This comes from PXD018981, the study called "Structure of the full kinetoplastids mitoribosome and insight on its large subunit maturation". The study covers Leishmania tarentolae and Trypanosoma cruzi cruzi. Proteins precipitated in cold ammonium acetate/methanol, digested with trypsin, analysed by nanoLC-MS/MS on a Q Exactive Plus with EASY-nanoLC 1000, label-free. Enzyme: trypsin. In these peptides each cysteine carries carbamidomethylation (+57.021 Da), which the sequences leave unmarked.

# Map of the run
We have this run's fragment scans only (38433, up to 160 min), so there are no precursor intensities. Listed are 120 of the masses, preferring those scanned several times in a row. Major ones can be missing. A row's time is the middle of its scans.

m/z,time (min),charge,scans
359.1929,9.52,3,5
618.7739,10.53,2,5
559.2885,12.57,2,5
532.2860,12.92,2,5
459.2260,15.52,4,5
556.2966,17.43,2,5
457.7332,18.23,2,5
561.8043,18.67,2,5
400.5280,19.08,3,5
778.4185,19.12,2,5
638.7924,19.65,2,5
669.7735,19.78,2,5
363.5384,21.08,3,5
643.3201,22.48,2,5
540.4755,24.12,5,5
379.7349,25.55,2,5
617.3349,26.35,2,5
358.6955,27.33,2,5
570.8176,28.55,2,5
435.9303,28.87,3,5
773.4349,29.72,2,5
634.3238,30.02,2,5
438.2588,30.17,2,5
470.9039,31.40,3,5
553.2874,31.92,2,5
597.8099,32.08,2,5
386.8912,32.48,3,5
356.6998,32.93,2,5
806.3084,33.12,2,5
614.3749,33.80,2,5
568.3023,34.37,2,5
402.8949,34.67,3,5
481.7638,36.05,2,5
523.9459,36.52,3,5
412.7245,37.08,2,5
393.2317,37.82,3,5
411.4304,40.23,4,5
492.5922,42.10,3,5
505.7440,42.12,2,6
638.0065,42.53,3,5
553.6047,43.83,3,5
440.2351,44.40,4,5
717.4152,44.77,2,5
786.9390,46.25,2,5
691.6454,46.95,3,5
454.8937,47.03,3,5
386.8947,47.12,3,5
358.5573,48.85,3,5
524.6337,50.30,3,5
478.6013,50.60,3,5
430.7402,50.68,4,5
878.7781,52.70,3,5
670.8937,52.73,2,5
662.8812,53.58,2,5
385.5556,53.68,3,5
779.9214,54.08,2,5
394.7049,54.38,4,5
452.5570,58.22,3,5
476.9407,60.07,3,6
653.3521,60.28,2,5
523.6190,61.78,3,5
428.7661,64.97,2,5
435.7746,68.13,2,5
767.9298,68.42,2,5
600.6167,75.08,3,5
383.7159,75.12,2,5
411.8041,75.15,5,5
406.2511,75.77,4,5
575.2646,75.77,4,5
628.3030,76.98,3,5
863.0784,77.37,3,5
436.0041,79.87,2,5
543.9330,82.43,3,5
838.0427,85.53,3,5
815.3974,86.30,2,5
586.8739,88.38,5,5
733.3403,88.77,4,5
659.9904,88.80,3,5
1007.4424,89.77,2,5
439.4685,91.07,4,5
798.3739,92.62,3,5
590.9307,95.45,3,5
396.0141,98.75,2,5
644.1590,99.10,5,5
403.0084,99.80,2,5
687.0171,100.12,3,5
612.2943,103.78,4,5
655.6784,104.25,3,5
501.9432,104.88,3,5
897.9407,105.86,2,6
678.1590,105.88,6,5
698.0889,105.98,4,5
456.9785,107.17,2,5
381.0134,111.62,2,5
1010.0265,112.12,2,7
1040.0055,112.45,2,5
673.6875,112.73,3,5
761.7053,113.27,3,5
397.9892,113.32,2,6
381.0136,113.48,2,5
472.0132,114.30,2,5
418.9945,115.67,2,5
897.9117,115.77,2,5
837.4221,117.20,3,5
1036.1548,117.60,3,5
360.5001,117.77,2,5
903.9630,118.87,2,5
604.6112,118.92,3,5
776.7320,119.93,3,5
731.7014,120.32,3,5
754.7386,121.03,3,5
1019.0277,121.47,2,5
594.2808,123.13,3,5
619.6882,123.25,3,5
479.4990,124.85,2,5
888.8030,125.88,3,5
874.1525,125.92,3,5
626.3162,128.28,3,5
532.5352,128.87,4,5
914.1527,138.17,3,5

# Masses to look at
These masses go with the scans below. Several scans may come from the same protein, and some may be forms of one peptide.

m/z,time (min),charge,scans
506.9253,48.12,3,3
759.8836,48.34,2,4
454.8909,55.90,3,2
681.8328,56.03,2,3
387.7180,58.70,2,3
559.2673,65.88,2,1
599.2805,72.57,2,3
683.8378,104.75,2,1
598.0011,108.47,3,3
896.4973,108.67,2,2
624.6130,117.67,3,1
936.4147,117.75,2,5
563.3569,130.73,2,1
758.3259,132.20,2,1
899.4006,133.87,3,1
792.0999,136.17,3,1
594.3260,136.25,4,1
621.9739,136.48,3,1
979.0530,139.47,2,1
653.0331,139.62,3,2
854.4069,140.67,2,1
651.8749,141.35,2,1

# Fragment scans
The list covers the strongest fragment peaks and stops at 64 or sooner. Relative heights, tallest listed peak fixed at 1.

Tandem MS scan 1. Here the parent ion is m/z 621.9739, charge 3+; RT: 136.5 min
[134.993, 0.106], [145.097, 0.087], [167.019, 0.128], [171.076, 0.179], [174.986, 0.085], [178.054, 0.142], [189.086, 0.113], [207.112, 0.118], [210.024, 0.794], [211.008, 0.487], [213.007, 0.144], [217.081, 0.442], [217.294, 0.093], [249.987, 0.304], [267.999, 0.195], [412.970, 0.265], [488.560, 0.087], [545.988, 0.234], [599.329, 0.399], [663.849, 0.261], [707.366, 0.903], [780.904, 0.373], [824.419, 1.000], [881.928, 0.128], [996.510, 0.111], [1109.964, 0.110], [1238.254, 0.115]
Fragment matches:
599.33,y10²⁺
663.85,y11²⁺ +E
707.37,y12²⁺ +S
780.90,y13²⁺ +F
824.42,y14²⁺ +S
881.93,y15²⁺ +D
217.08,b2 +TD
996.51,y8-NH3
189.09,a2
Interpretation: TDSFSEALAVFYAMRR
Confidence in the match: probable
Source protein: Uncharacterized protein (ECC02_009156, A0A7J6XUY3, Trypanosoma cruzi)

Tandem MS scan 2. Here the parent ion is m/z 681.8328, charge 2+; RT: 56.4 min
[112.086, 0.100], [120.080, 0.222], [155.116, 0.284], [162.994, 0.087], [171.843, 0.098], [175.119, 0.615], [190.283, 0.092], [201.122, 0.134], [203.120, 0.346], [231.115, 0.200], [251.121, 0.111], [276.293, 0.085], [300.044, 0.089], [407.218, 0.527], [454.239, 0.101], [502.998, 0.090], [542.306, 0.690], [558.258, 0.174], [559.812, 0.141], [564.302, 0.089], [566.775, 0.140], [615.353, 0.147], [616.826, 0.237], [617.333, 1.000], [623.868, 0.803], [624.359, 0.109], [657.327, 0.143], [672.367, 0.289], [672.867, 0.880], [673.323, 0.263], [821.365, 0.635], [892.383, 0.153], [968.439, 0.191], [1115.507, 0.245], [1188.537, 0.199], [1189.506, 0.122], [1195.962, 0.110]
Fragment matches:
175.12,y1 +R
542.31,y5
657.33,y6 +D
407.22,y7²⁺ +R
566.78,y10²⁺ +FGD
231.12,b2 +VM
821.37,b7
892.38,b8 +A
1188.54,b11 +PAQ
454.24,y4-NH3
968.44,y9-NH3
1115.51,y10-NH3
558.26,y10-NH3²⁺
203.12,a2
673.32,parent-NH3²⁺
112.09,R-NH3 immonium
120.08,F immonium
Interpretation: VMFGDRDAPAQR
Confidence in the match: confident
Source protein: Uncharacterized protein (ECC02_009156, A0A7J6XUY3, Trypanosoma cruzi)

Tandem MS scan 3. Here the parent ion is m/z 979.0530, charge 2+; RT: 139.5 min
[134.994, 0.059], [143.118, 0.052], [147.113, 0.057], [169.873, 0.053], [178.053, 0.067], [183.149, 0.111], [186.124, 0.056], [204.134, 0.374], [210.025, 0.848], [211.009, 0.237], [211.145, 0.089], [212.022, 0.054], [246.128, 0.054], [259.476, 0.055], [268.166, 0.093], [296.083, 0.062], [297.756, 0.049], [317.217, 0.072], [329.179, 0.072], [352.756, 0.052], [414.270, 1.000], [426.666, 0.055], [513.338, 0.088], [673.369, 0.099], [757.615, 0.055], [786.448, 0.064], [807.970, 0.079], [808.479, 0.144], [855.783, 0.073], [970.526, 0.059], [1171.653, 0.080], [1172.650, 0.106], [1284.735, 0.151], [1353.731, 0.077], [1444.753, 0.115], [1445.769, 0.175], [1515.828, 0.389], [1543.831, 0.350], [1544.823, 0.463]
Fragment matches:
147.11,y1 +K
204.13,y2 +G
317.22,y3 +L
414.27,y4 +P
513.34,y5 +V
673.37,y6 +C
786.45,y7 +L
807.97,y14²⁺
1171.65,b11
1284.74,b12 +L
1444.75,b13 +C
1543.83,b14 +V
186.12,y2-H2O
143.12,a2
1515.83,a14
970.53,parent-NH3²⁺
183.15,internal PL-CO
211.15,internal PL
268.17,internal PLG
808.48,y14²⁺ iso1
1172.65,b11 iso1
1445.77,b13 iso1
1544.82,b14 iso1
Interpretation: GLGDAFDRLLLLCVPLGK
Confidence in the match: probable
Source protein: Uncharacterized protein (ECC02_009156, A0A7J6XUY3, Trypanosoma cruzi)

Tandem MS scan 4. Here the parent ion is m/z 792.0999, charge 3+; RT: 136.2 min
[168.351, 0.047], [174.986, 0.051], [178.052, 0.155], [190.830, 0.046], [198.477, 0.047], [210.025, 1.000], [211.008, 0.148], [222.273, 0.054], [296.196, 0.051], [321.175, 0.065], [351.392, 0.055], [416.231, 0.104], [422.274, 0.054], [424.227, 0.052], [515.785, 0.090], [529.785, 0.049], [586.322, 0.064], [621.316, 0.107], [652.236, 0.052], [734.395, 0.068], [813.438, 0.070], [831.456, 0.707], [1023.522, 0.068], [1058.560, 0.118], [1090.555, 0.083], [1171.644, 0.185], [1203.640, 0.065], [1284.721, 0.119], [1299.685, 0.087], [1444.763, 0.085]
Relative to scan 3, this peptide measures about 417.19 Da heavier. Recurring here: scan 3's b11, b12 and b13. Moved by the same mass: scan 3's y2 to 621.32 (y6 here), y3 to 734.40 (y7 here), y4 to 831.46 (y8 here), y6 to 1090.56 (y10 here), y7 to 1203.64 (y11 here).
Fragment matches:
321.18,y3 +SSK
621.32,y6 +GKD
734.40,y7 +L
831.46,y8 +P
416.23,y8²⁺
1090.56,y10 +CV
1203.64,y11 +L
1058.56,b10
529.79,b10²⁺
1171.64,b11 +L
586.32,b11²⁺
1284.72,b12 +L
1444.76,b13 +C
813.44,y8-H2O
1299.69,y12-NH3
Interpretation: GLGDAFDRLLLLCVPLGKDSSK
Confidence in the match: probable
Source protein: Uncharacterized protein (ECC02_009156, A0A7J6XUY3, Trypanosoma cruzi)

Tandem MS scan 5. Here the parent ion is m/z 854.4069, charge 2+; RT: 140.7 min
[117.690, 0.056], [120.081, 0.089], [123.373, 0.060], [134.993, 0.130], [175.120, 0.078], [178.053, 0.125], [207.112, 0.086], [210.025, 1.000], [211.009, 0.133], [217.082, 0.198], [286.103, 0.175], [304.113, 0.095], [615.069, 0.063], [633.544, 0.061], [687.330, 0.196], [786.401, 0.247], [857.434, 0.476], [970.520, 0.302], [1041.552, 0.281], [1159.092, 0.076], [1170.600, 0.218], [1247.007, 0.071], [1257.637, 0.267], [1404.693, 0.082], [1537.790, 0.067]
Fragment matches:
175.12,y1 +R
687.33,y5
786.40,y6 +V
857.43,y7 +A
970.52,y8 +L
1041.55,y9 +A
1170.60,y10 +E
1257.64,y11 +S
1404.69,y12 +F
217.08,b2 +TD
304.11,b3 +S
286.10,b3-H2O
120.08,F immonium
Interpretation: TDSFSEALAVFYAMR
Confidence in the match: confident
Source protein: Uncharacterized protein (ECC02_009156, A0A7J6XUY3, Trypanosoma cruzi)

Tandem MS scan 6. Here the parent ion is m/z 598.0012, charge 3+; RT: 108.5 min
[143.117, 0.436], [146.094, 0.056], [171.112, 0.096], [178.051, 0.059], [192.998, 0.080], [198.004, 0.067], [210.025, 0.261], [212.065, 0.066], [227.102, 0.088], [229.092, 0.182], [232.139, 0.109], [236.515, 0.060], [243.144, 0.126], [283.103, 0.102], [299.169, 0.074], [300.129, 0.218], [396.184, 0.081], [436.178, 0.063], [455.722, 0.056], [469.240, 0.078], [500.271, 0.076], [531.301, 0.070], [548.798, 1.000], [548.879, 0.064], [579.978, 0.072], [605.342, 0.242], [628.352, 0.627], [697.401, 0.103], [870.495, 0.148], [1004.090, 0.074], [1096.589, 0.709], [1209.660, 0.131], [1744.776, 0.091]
Fragment matches:
232.14,y2 +GR
531.30,y4 +WL
628.35,y5 +P
870.50,y7 +NK
500.27,y8²⁺ +E
1096.59,y9 +P
548.80,y9²⁺
1209.66,y10 +L
605.34,y10²⁺
697.40,y12²⁺ +AL
171.11,b2 +GI
143.12,a2
227.10,internal PE
229.09,internal NN
243.14,internal NK
299.17,internal NAL
300.13,internal NNA
469.24,internal PENK
Interpretation: GINNALLPENKPWLGR
Confidence in the match: confident
Source protein: Uncharacterized protein (ECC02_009156, A0A7J6XUY3, Trypanosoma cruzi)

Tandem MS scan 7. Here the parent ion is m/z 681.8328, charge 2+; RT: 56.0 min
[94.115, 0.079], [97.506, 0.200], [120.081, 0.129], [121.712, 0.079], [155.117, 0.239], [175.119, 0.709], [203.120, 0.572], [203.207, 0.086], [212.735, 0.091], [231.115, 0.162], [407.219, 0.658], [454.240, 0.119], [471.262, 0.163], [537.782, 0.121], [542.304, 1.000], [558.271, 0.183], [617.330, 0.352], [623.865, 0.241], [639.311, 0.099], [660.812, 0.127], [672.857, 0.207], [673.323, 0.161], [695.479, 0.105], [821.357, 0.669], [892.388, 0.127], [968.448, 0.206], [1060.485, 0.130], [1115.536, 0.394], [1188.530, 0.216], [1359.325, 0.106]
The same precursor as scan 2 and at about the same time. Recurring here: that scan's b2, b7, b8, b11, y1, y5 and y7²⁺.
Fragment matches:
175.12,y1 +R
471.26,y4 +PAQ
542.30,y5 +A
407.22,y7²⁺ +RD
231.12,b2 +VM
821.36,b7
892.39,b8 +A
1060.49,b10 +PA
1188.53,b11 +Q
454.24,y4-NH3
639.31,y6-H2O
968.45,y9-NH3
203.12,a2
673.32,parent-NH3²⁺
120.08,F immonium
Interpretation: VMFGDRDAPAQR
Confidence in the match: confident
Source protein: Uncharacterized protein (ECC02_009156, A0A7J6XUY3, Trypanosoma cruzi)

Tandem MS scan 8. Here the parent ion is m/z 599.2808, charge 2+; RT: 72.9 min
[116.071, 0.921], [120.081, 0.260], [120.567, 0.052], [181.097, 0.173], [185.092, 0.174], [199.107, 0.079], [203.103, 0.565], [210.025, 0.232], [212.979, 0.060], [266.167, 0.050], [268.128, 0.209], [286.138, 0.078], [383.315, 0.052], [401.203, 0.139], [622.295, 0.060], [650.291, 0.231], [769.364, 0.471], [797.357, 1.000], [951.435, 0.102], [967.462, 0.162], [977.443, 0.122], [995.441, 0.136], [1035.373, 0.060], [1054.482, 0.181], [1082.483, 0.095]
Fragment matches:
116.07,y1 +P
203.10,y2 +S
401.20,y4 +PT
650.29,b6
797.36,b7 +F
1082.48,b10 +PTS
185.09,y2-H2O
286.14,y3-H2O
977.44,b9-H2O
622.30,a6
769.36,a7
181.10,internal PT-H2O
199.11,internal PT
120.08,F immonium
Interpretation: YRDGSAFPTSP
Confidence in the match: probable
Source protein: Uncharacterized protein (ECC02_009156, A0A7J6XUY3, Trypanosoma cruzi)

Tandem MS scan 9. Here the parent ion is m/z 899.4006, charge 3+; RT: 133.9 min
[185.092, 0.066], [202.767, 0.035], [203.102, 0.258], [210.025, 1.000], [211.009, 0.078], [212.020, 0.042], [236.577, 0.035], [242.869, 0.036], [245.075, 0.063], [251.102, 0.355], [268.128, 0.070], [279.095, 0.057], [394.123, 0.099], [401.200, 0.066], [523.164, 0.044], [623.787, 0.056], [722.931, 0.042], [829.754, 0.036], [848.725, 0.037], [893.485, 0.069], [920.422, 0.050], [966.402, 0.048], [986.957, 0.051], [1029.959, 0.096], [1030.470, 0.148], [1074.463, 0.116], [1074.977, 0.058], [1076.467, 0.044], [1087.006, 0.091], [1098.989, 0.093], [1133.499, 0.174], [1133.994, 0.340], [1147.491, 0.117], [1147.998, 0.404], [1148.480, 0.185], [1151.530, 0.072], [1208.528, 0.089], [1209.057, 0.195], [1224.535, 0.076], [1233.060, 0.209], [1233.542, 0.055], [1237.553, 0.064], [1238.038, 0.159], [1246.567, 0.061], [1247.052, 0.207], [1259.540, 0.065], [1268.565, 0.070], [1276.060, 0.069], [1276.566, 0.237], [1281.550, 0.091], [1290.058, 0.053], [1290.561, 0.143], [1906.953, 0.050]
Fragment matches:
203.10,y2 +SP
401.20,y4 +PT
1029.96,y18²⁺
1208.53,y21²⁺ +DEL
279.10,b2 +DY
394.12,b3 +D
523.16,b4 +E
966.40,b15²⁺
1147.49,b19²⁺
1246.57,b21²⁺ +PT
1290.06,b22²⁺ +S
185.09,y2-H2O
1237.55,b21-H2O²⁺
1238.04,b21-NH3²⁺
1281.55,b22-NH3²⁺
251.10,a2
1030.47,y18²⁺ iso1
1148.00,b19²⁺ iso1
1290.56,b22²⁺ iso1
Interpretation: DYDELSAMWTERYRDGSAFPTSP isolated at M+2
Confidence in the match: probable
Source protein: Uncharacterized protein (ECC02_009156, A0A7J6XUY3, Trypanosoma cruzi)

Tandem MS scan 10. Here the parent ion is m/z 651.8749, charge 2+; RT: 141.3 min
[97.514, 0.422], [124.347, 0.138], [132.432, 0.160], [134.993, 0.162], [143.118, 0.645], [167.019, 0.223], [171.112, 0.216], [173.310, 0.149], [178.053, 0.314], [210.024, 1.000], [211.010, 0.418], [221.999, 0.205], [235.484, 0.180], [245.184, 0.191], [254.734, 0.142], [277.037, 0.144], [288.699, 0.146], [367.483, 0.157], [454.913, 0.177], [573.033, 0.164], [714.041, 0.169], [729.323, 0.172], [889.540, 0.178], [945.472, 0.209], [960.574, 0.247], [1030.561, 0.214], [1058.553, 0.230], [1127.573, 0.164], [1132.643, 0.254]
Fragment matches:
245.18,y2 +LL
889.54,y7
960.57,y8 +A
1132.64,y10 +GD
171.11,b2 +GL
945.47,b9
1058.55,b10 +L
143.12,a2
1030.56,a10
Interpretation: GLGDAFDRLLLL
Confidence in the match: probable
Source protein: Uncharacterized protein (ECC02_009156, A0A7J6XUY3, Trypanosoma cruzi)

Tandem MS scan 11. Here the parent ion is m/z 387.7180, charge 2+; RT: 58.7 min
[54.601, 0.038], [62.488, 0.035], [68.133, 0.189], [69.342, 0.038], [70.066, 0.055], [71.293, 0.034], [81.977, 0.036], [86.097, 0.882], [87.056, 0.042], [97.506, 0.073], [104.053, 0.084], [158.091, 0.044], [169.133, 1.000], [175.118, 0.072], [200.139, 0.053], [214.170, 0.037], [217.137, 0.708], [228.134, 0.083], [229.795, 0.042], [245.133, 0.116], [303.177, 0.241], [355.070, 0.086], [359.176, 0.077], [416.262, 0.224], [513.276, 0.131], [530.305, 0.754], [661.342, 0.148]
Fragment matches:
175.12,y1 +R
303.18,y3 +AG
416.26,y4 +L
530.31,y5 +N
661.34,y6 +M
245.13,b2 +LM
359.18,b3 +N
158.09,y1-NH3
513.28,y5-NH3
217.14,a2
200.14,internal NL-CO
228.13,internal NL
86.10,L/I immonium
87.06,N immonium
104.05,M immonium
Interpretation: LMNLAGR
Confidence in the match: confident
Source protein: Uncharacterized protein (ECC02_009156, A0A7J6XUY3, Trypanosoma cruzi)

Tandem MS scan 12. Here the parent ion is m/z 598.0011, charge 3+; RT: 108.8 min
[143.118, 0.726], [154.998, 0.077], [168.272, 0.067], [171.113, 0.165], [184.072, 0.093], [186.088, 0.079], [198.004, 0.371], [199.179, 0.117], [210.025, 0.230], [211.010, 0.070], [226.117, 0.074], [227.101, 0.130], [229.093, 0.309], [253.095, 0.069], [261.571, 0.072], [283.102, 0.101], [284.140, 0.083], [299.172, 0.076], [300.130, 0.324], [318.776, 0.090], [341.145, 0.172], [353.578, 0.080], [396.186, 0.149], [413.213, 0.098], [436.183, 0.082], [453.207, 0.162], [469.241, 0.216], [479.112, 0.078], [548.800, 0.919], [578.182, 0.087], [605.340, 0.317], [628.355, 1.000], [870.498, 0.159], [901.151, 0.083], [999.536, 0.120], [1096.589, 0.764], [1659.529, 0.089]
Same precursor as scan 6 and at about the same time. Shared peaks include scan 6's b2, y5, y7, y9, y9²⁺ and y10²⁺.
Fragment matches:
628.36,y5
870.50,y7 +NK
999.54,y8 +E
1096.59,y9 +P
548.80,y9²⁺
605.34,y10²⁺ +L
171.11,b2 +GI
453.21,b5-NH3
143.12,a2
186.09,internal NA
227.10,internal PE
229.09,internal NN
284.14,internal PW
299.17,internal NAL
300.13,internal NNA
341.15,internal PEN
413.21,internal INNA
469.24,internal PENK
Interpretation: GINNALLPENKPWLGR
Confidence in the match: probable
Source protein: Uncharacterized protein (ECC02_009156, A0A7J6XUY3, Trypanosoma cruzi)

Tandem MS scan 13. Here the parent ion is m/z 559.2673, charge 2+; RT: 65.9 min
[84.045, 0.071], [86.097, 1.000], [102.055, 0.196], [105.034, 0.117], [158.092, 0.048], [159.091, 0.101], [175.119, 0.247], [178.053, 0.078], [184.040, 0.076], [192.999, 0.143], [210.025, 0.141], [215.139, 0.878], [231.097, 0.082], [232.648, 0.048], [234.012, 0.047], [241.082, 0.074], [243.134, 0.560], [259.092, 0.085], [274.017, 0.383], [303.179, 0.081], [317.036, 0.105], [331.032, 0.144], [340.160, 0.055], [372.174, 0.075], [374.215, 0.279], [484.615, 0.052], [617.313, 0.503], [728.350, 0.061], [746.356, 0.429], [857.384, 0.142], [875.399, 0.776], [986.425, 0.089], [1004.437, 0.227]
Fragment matches:
175.12,y1 +R
303.18,y2 +Q
374.22,y3 +A
617.31,y5 +GW
746.36,y6 +E
875.40,y7 +E
1004.44,y8 +E
243.13,b2 +LE
372.17,b3 +E
158.09,y1-NH3
728.35,y6-H2O
857.38,y7-H2O
986.43,y8-H2O
215.14,a2
231.10,internal EE-CO
241.08,internal EE-H2O
259.09,internal EE
84.05,E-H2O immonium
86.10,L/I immonium
102.06,E immonium
159.09,W immonium
Interpretation: LEEEGWAQR
Confidence in the match: confident
Source protein: Uncharacterized protein (ECC02_009156, A0A7J6XUY3, Trypanosoma cruzi)

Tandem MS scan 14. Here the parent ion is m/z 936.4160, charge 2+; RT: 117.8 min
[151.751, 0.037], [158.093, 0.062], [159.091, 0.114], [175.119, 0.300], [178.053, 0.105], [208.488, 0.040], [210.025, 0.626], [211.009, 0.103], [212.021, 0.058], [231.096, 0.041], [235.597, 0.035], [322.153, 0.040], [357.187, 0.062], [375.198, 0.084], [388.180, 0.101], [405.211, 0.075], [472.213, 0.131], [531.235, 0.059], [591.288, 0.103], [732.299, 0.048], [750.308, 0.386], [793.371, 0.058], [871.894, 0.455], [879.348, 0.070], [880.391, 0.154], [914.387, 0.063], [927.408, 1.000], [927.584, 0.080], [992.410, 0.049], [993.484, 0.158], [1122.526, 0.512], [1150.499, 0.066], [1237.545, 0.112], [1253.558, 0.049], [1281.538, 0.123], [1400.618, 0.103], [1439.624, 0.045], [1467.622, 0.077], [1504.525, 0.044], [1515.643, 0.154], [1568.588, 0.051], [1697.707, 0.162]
Fragment matches:
175.12,y1 +R
405.21,y3 +TE
591.29,y4 +W
793.37,y6 +AM
880.39,y7 +S
993.48,y8 +L
1122.53,y9 +E
1237.55,y10 +D
1400.62,y11 +Y
1515.64,y12 +D
871.89,y14²⁺ +AR
357.19,b3 +EAR
472.21,b4 +D
750.31,b6 +YD
879.35,b7 +E
1150.50,b10 +LSA
1281.54,b11 +M
1467.62,b12 +W
1697.71,b14 +TE
158.09,y1-NH3
388.18,y3-NH3
732.30,b6-H2O
531.24,b9-H2O²⁺
1439.62,a12
927.41,parent-H2O²⁺
231.10,internal TE
159.09,W immonium
Interpretation: EARDYDELSAMWTER
Confidence in the match: confident
Source protein: Uncharacterized protein (ECC02_009156, A0A7J6XUY3, Trypanosoma cruzi)

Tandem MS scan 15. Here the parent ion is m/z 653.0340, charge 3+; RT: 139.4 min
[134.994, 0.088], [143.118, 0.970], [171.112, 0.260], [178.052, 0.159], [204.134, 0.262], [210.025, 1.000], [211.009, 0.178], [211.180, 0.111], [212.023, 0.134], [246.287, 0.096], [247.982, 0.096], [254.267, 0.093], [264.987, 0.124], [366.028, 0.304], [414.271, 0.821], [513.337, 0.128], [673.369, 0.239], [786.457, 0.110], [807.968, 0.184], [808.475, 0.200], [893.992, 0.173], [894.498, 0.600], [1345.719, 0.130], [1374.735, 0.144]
The same neutral mass as scan 3, at another charge and at about the same time. Recurring here: that scan's y2, y4, y5, y6, y7 and y14²⁺.
Fragment matches:
204.13,y2 +GK
414.27,y4 +PL
513.34,y5 +V
673.37,y6 +C
786.46,y7 +L
807.97,y14²⁺
893.99,y16²⁺ +GD
171.11,b2 +GL
143.12,a2
808.48,y14²⁺ iso1
Interpretation: GLGDAFDRLLLLCVPLGK
Confidence in the match: probable
Source protein: Uncharacterized protein (ECC02_009156, A0A7J6XUY3, Trypanosoma cruzi)

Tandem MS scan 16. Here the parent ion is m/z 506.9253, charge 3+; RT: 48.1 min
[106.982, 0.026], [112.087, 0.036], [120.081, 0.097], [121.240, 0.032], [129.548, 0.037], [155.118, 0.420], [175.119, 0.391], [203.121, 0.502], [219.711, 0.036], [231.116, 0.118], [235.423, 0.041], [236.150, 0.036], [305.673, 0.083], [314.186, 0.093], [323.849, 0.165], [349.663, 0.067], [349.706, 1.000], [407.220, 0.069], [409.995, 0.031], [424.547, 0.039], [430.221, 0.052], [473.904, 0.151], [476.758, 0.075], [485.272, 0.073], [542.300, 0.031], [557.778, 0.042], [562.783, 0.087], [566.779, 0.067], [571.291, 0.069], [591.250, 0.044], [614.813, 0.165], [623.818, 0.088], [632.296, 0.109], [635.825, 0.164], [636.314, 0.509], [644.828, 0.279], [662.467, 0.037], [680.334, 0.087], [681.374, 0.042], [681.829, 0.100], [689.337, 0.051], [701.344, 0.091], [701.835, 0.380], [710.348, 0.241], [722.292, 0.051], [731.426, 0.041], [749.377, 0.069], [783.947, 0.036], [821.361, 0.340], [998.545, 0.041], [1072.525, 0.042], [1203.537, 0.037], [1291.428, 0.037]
Against scan 2, the neutral mass is about 156.10 Da heavier. Shared peaks include that scan's b2, b7 and y1. Moved by the same mass, divided by the ion's charge: that scan's y7²⁺ to 485.27 (y8²⁺ here), y10²⁺ to 644.83 (y11²⁺ here).
Fragment matches:
175.12,y1 +R
314.19,y5²⁺
349.71,y6²⁺ +A
407.22,y7²⁺ +D
485.27,y8²⁺ +R
571.29,y10²⁺ +GD
644.83,y11²⁺ +F
430.22,y11³⁺
710.35,y12²⁺ +M
473.90,y12³⁺
231.12,b2 +VM
821.36,b7
305.67,y5-NH3²⁺
681.37,y6-NH3
476.76,y8-NH3²⁺
562.78,y10-NH3²⁺
635.83,y11-H2O²⁺
636.31,y11-NH3²⁺
701.34,y12-H2O²⁺
701.84,y12-NH3²⁺
203.12,a2
112.09,R-NH3 immonium
120.08,F immonium
Interpretation: VMFGDRDAPAQRR
Confidence in the match: confident
Source protein: Uncharacterized protein (ECC02_009156, A0A7J6XUY3, Trypanosoma cruzi)

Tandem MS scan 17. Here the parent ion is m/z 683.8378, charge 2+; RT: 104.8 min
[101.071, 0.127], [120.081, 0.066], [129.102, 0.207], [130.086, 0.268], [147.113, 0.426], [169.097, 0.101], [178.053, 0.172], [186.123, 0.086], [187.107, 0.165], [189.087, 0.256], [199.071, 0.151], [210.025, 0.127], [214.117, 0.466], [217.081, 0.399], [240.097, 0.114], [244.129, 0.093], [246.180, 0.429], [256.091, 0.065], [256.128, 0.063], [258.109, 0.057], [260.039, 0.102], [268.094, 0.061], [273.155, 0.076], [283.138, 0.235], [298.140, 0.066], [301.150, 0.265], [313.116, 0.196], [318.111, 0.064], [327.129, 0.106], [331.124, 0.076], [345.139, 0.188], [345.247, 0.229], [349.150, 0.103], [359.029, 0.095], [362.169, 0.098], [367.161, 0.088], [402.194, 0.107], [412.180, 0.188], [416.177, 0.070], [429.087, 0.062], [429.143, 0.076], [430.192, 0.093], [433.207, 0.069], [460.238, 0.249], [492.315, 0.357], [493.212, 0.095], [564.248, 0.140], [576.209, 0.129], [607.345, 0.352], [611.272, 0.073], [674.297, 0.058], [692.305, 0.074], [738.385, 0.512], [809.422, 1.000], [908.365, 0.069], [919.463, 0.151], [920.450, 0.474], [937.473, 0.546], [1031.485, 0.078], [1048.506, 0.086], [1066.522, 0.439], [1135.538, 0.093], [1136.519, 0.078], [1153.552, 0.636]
Fragment matches:
147.11,y1 +K
246.18,y2 +V
345.25,y3 +V
492.32,y4 +F
607.35,y5 +D
738.39,y6 +M
809.42,y7 +A
937.47,y8 +Q
1066.52,y9 +E
1153.55,y10 +S
214.12,b3 +GGV
301.15,b4 +S
430.19,b5 +E
129.10,y1-H2O
130.09,y1-NH3
919.46,y8-H2O
920.45,y8-NH3
460.24,y8-H2O²⁺
1048.51,y9-H2O
1135.54,y10-H2O
1136.52,y10-NH3
283.14,b4-H2O
412.18,b5-H2O
611.27,b7-H2O
186.12,a3
273.16,a4
402.19,a5
169.10,internal VS-H2O
187.11,internal VS
189.09,internal SE-CO
199.07,internal SE-H2O
217.08,internal SE
240.10,internal EQ-H2O
244.13,internal GVS
258.11,internal EQ
318.11,internal AMD
327.13,internal SEQ-H2O
345.14,internal SEQ
362.17,internal DFV
416.18,internal SEQA
493.21,internal MDFV
101.07,Q immonium
120.08,F immonium
Interpretation: GGVSEQAMDFVVK
Confidence in the match: confident
Source protein: Uncharacterized protein (ECC02_009156, A0A7J6XUY3, Trypanosoma cruzi)

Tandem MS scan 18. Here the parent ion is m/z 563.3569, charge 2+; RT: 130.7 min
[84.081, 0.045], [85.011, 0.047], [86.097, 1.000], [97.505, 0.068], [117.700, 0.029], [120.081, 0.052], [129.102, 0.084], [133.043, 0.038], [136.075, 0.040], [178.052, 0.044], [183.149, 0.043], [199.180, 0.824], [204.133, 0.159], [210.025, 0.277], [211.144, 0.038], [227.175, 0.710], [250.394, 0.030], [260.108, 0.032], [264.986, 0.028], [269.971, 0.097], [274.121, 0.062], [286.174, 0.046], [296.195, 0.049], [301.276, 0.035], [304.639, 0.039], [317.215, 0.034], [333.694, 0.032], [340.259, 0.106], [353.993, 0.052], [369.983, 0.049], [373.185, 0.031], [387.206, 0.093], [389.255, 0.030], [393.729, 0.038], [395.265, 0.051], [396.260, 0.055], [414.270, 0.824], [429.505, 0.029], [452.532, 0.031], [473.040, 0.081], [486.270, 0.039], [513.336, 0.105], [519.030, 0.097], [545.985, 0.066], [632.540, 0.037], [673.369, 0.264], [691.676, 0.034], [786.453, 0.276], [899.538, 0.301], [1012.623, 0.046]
Relative to scan 15, this peptide measures about 831.38 Da lighter. Recurring here: scan 15's y2, y4, y5, y6 and y7.
Fragment matches:
204.13,y2 +GK
317.22,y3 +L
414.27,y4 +P
513.34,y5 +V
673.37,y6 +C
786.45,y7 +L
393.73,y7²⁺
899.54,y8 +L
1012.62,y9 +L
227.18,b2 +LL
340.26,b3 +L
129.10,y1-H2O
396.26,y4-H2O
199.18,a2
183.15,internal PL-CO
211.14,internal PL
274.12,internal LC
387.21,internal LLC
486.27,internal LLCV
84.08,K-NH3 immonium
86.10,L/I immonium
133.04,C(cam) immonium
Interpretation: LLLLCVPLGK
Confidence in the match: confident
Source protein: Uncharacterized protein (ECC02_009156, A0A7J6XUY3, Trypanosoma cruzi)

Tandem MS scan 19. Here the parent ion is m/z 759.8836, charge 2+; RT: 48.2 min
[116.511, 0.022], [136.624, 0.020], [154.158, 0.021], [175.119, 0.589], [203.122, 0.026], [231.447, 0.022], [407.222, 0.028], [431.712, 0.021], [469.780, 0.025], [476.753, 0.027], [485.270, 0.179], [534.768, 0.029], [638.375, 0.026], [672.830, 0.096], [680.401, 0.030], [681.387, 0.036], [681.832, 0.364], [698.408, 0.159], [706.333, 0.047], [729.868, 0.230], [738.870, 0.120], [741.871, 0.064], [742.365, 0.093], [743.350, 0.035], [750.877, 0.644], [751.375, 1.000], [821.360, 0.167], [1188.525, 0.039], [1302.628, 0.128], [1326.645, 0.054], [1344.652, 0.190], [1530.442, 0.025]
Same neutral mass as scan 16, at another charge and at about the same time. The peaks in common include that scan's b7, y1, y7²⁺ and y8²⁺.
Fragment matches:
175.12,y1 +R
698.41,y6
407.22,y7²⁺ +D
485.27,y8²⁺ +R
706.33,b6
821.36,b7 +D
1188.53,b11
1344.65,b12 +R
672.83,b12²⁺
681.39,y6-NH3
476.75,y8-NH3²⁺
1326.65,b12-H2O
203.12,a2
750.88,parent-H2O²⁺
751.38,parent-NH3²⁺
Interpretation: VMFGDRDAPAQRR
Confidence in the match: probable
Source protein: Uncharacterized protein (ECC02_009156, A0A7J6XUY3, Trypanosoma cruzi)

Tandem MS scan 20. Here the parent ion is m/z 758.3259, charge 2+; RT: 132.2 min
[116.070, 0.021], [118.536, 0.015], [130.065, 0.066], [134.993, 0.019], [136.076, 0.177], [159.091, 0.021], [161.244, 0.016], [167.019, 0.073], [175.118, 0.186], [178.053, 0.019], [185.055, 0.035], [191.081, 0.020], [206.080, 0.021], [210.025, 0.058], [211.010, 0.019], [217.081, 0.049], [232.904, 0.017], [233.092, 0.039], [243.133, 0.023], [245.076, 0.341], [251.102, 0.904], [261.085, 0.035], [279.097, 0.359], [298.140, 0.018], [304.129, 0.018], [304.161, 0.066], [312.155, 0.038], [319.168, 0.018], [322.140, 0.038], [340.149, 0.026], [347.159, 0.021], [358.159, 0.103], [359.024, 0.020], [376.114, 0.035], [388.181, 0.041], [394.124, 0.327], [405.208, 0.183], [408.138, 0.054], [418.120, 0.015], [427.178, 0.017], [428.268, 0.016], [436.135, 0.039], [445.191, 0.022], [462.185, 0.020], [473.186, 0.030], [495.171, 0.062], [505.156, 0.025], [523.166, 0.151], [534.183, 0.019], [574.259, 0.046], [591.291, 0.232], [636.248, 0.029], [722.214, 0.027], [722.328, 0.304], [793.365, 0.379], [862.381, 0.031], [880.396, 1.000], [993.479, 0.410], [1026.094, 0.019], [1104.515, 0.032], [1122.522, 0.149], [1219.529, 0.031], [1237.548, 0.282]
Compared with scan 14, the neutral mass is about 356.18 Da lighter. Recurring here: that scan's y1, y3, y4, y6, y7, y8, y9 and y10. Shifted by that mass: scan 14's b6 to 394.12 (b3 here), b7 to 523.17 (b4 here).
Fragment matches:
175.12,y1 +R
304.16,y2 +E
405.21,y3 +T
591.29,y4 +W
722.33,y5 +M
793.37,y6 +A
880.40,y7 +S
993.48,y8 +L
1122.52,y9 +E
1237.55,y10 +D
279.10,b2 +DY
394.12,b3 +D
523.17,b4 +E
636.25,b5 +L
388.18,y3-NH3
574.26,y4-NH3
862.38,y7-H2O
1104.52,y9-H2O
1219.53,y10-H2O
261.09,b2-H2O
376.11,b3-H2O
505.16,b4-H2O
251.10,a2
495.17,a4
217.08,internal DE-CO
243.13,internal EL
245.08,internal DE
340.15,internal DEL-H2O
358.16,internal DEL
408.14,internal YDE
445.19,internal DELS
136.08,Y immonium
159.09,W immonium
Interpretation: DYDELSAMWTER
Confidence in the match: confident
Source protein: Uncharacterized protein (ECC02_009156, A0A7J6XUY3, Trypanosoma cruzi)

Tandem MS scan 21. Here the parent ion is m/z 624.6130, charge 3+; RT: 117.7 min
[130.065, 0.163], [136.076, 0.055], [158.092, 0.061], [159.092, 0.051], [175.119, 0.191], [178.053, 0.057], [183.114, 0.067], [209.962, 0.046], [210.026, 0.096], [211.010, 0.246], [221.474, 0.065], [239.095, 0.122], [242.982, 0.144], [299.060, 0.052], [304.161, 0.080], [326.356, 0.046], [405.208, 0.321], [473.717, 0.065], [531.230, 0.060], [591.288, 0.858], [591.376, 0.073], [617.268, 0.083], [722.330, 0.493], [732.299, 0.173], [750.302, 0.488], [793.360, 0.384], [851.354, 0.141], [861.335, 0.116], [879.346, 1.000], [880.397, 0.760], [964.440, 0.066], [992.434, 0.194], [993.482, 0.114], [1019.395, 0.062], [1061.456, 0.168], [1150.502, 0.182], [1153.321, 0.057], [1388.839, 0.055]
Same neutral mass as scan 14, in a different charge state and at about the same time. Recurring here: scan 14's b7, b10, y1, y3, y4, y6, y7 and y8.
Fragment matches:
175.12,y1 +R
304.16,y2 +E
405.21,y3 +T
591.29,y4 +W
722.33,y5 +M
793.36,y6 +A
880.40,y7 +S
993.48,y8 +L
750.30,b6
879.35,b7 +E
992.43,b8 +L
1150.50,b10 +SA
158.09,y1-NH3
617.27,b5-H2O
732.30,b6-H2O
861.34,b7-H2O
1061.46,b9-H2O
531.23,b9-H2O²⁺
851.35,a7
964.44,a8
136.08,Y immonium
159.09,W immonium
Interpretation: EARDYDELSAMWTER
Confidence in the match: confident
Source protein: Uncharacterized protein (ECC02_009156, A0A7J6XUY3, Trypanosoma cruzi)

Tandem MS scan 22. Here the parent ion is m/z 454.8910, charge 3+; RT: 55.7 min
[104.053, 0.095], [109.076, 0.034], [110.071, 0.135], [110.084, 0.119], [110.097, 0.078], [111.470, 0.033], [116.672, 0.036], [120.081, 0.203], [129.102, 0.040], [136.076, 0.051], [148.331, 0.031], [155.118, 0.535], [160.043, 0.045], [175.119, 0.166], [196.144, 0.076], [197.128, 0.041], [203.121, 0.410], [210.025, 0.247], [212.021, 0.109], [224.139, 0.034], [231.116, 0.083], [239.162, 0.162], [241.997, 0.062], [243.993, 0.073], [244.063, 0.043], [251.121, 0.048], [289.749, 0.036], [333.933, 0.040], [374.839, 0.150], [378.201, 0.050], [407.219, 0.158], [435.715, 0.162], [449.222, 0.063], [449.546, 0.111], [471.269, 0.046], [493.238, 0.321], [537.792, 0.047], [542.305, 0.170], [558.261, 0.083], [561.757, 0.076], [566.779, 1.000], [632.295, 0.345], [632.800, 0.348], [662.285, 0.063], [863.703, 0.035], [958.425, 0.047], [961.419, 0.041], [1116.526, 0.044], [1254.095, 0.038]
Same neutral mass as scan 2, in a different charge state. Recurring here: that scan's b2, y1, y5, y7²⁺ and y10²⁺.
Fragment matches:
175.12,y1 +R
471.27,y4 +PAQ
542.31,y5 +A
407.22,y7²⁺ +RD
493.24,y9²⁺ +GD
566.78,y10²⁺ +F
632.30,y11²⁺ +M
231.12,b2 +VM
558.26,y10-NH3²⁺
203.12,a2
104.05,M immonium
120.08,F immonium
632.80,y11²⁺ iso1
Interpretation: VMFGDRDAPAQR
Confidence in the match: confident
Source protein: Uncharacterized protein (ECC02_009156, A0A7J6XUY3, Trypanosoma cruzi)

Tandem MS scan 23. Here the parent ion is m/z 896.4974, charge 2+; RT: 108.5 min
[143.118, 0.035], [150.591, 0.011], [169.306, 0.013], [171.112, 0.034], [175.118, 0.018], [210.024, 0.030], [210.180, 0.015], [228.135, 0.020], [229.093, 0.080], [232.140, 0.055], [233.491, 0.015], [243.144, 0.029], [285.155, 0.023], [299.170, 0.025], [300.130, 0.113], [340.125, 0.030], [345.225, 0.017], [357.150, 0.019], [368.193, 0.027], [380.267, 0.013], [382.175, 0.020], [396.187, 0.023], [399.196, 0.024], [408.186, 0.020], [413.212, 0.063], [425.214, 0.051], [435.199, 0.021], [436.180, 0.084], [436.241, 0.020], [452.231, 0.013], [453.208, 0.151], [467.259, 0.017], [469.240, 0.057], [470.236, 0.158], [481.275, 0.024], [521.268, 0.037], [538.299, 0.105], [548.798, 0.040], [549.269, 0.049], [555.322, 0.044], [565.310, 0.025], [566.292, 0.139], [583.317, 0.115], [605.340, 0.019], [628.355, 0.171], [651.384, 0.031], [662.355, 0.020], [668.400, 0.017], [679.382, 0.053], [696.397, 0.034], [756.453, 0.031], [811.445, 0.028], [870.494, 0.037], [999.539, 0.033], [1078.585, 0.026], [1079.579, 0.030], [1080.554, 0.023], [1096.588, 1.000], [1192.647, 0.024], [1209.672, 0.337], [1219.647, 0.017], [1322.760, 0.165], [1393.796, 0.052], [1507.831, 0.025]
The same neutral mass as scan 12, at another charge and at about the same time. Recurring here: scan 12's b2, y5, y7, y8, y9, y9²⁺ and y10²⁺.
Fragment matches:
175.12,y1 +R
232.14,y2 +G
345.23,y3 +L
628.36,y5 +PW
756.45,y6 +K
870.49,y7 +N
999.54,y8 +E
1096.59,y9 +P
548.80,y9²⁺
1209.67,y10 +L
605.34,y10²⁺
1322.76,y11 +L
1393.80,y12 +A
1507.83,y13 +N
811.45,y14²⁺ +N
171.11,b2 +GI
285.16,b3 +N
399.20,b4 +N
470.24,b5 +A
583.32,b6 +L
696.40,b7 +L
1078.59,y9-H2O
1192.65,y10-NH3
382.18,b4-NH3
452.23,b5-H2O
453.21,b5-NH3
565.31,b6-H2O
566.29,b6-NH3
679.38,b7-NH3
143.12,a2
555.32,a6
228.14,internal IN
229.09,internal NN
243.14,internal NK
299.17,internal NAL
300.13,internal NNA
413.21,internal INNA
469.24,internal PENK
1079.58,y9-H2O iso1
Interpretation: GINNALLPENKPWLGR
Confidence in the match: confident
Source protein: Uncharacterized protein (ECC02_009156, A0A7J6XUY3, Trypanosoma cruzi)

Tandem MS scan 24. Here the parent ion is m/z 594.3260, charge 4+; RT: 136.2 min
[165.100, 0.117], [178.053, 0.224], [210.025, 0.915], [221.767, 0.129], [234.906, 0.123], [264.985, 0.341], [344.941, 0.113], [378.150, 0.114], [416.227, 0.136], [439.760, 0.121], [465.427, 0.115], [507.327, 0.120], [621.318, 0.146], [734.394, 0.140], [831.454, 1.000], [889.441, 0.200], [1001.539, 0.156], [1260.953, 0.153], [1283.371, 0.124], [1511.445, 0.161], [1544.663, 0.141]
The same neutral mass as scan 4, in a different charge state and at about the same time. The peaks in common include scan 4's y6, y7, y8 and y8²⁺.
Fragment matches:
621.32,y6
734.39,y7 +L
831.45,y8 +P
416.23,y8²⁺
Interpretation: GLGDAFDRLLLLCVPLGKDSSK
Confidence in the match: possible
Source protein: Uncharacterized protein (ECC02_009156, A0A7J6XUY3, Trypanosoma cruzi), if the peptide is right

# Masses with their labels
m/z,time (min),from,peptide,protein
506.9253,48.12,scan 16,VMFGDRDAPAQRR,Uncharacterized protein (A0A7J6XUY3)
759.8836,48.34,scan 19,VMFGDRDAPAQRR,Uncharacterized protein (A0A7J6XUY3)
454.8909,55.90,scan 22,VMFGDRDAPAQR,Uncharacterized protein (A0A7J6XUY3)
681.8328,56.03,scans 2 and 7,VMFGDRDAPAQR,Uncharacterized protein (A0A7J6XUY3)
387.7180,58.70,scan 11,LMNLAGR,Uncharacterized protein (A0A7J6XUY3)
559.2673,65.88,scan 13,LEEEGWAQR,Uncharacterized protein (A0A7J6XUY3)
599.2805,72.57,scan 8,YRDGSAFPTSP,Uncharacterized protein (A0A7J6XUY3)
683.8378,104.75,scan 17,GGVSEQAMDFVVK,Uncharacterized protein (A0A7J6XUY3)
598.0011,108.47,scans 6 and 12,GINNALLPENKPWLGR,Uncharacterized protein (A0A7J6XUY3)
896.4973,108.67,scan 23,GINNALLPENKPWLGR,Uncharacterized protein (A0A7J6XUY3)
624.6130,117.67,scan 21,EARDYDELSAMWTER,Uncharacterized protein (A0A7J6XUY3)
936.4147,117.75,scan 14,EARDYDELSAMWTER,Uncharacterized protein (A0A7J6XUY3)
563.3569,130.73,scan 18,LLLLCVPLGK,Uncharacterized protein (A0A7J6XUY3)
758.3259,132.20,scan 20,DYDELSAMWTER,Uncharacterized protein (A0A7J6XUY3)
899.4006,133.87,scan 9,DYDELSAMWTERYRDGSAFPTSP isolated at M+2,Uncharacterized protein (A0A7J6XUY3)
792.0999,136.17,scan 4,GLGDAFDRLLLLCVPLGKDSSK,Uncharacterized protein (A0A7J6XUY3)
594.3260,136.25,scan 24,GLGDAFDRLLLLCVPLGKDSSK (uncertain),"Uncharacterized protein (A0A7J6XUY3), if the peptide is right"
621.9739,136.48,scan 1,TDSFSEALAVFYAMRR,Uncharacterized protein (A0A7J6XUY3)
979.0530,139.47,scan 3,GLGDAFDRLLLLCVPLGK,Uncharacterized protein (A0A7J6XUY3)
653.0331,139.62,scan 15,GLGDAFDRLLLLCVPLGK,Uncharacterized protein (A0A7J6XUY3)
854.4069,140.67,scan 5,TDSFSEALAVFYAMR,Uncharacterized protein (A0A7J6XUY3)
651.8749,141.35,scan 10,GLGDAFDRLLLL,Uncharacterized protein (A0A7J6XUY3)

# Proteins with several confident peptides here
- Scans 1, 2, 3, 4, 5, 6, 7, 8, 9, 10, 11, 12, 13, 14, 15, 16, 17, 18, 19, 20, 21, 22 and 23: 16 peptides of Uncharacterized protein (ECC02_009156, A0A7J6XUY3, Trypanosoma cruzi). These scans cover residues 106-127, 135-141, 158-173, 193-201 and 210-277 of its 277 residues. Scan 24 may belong here too.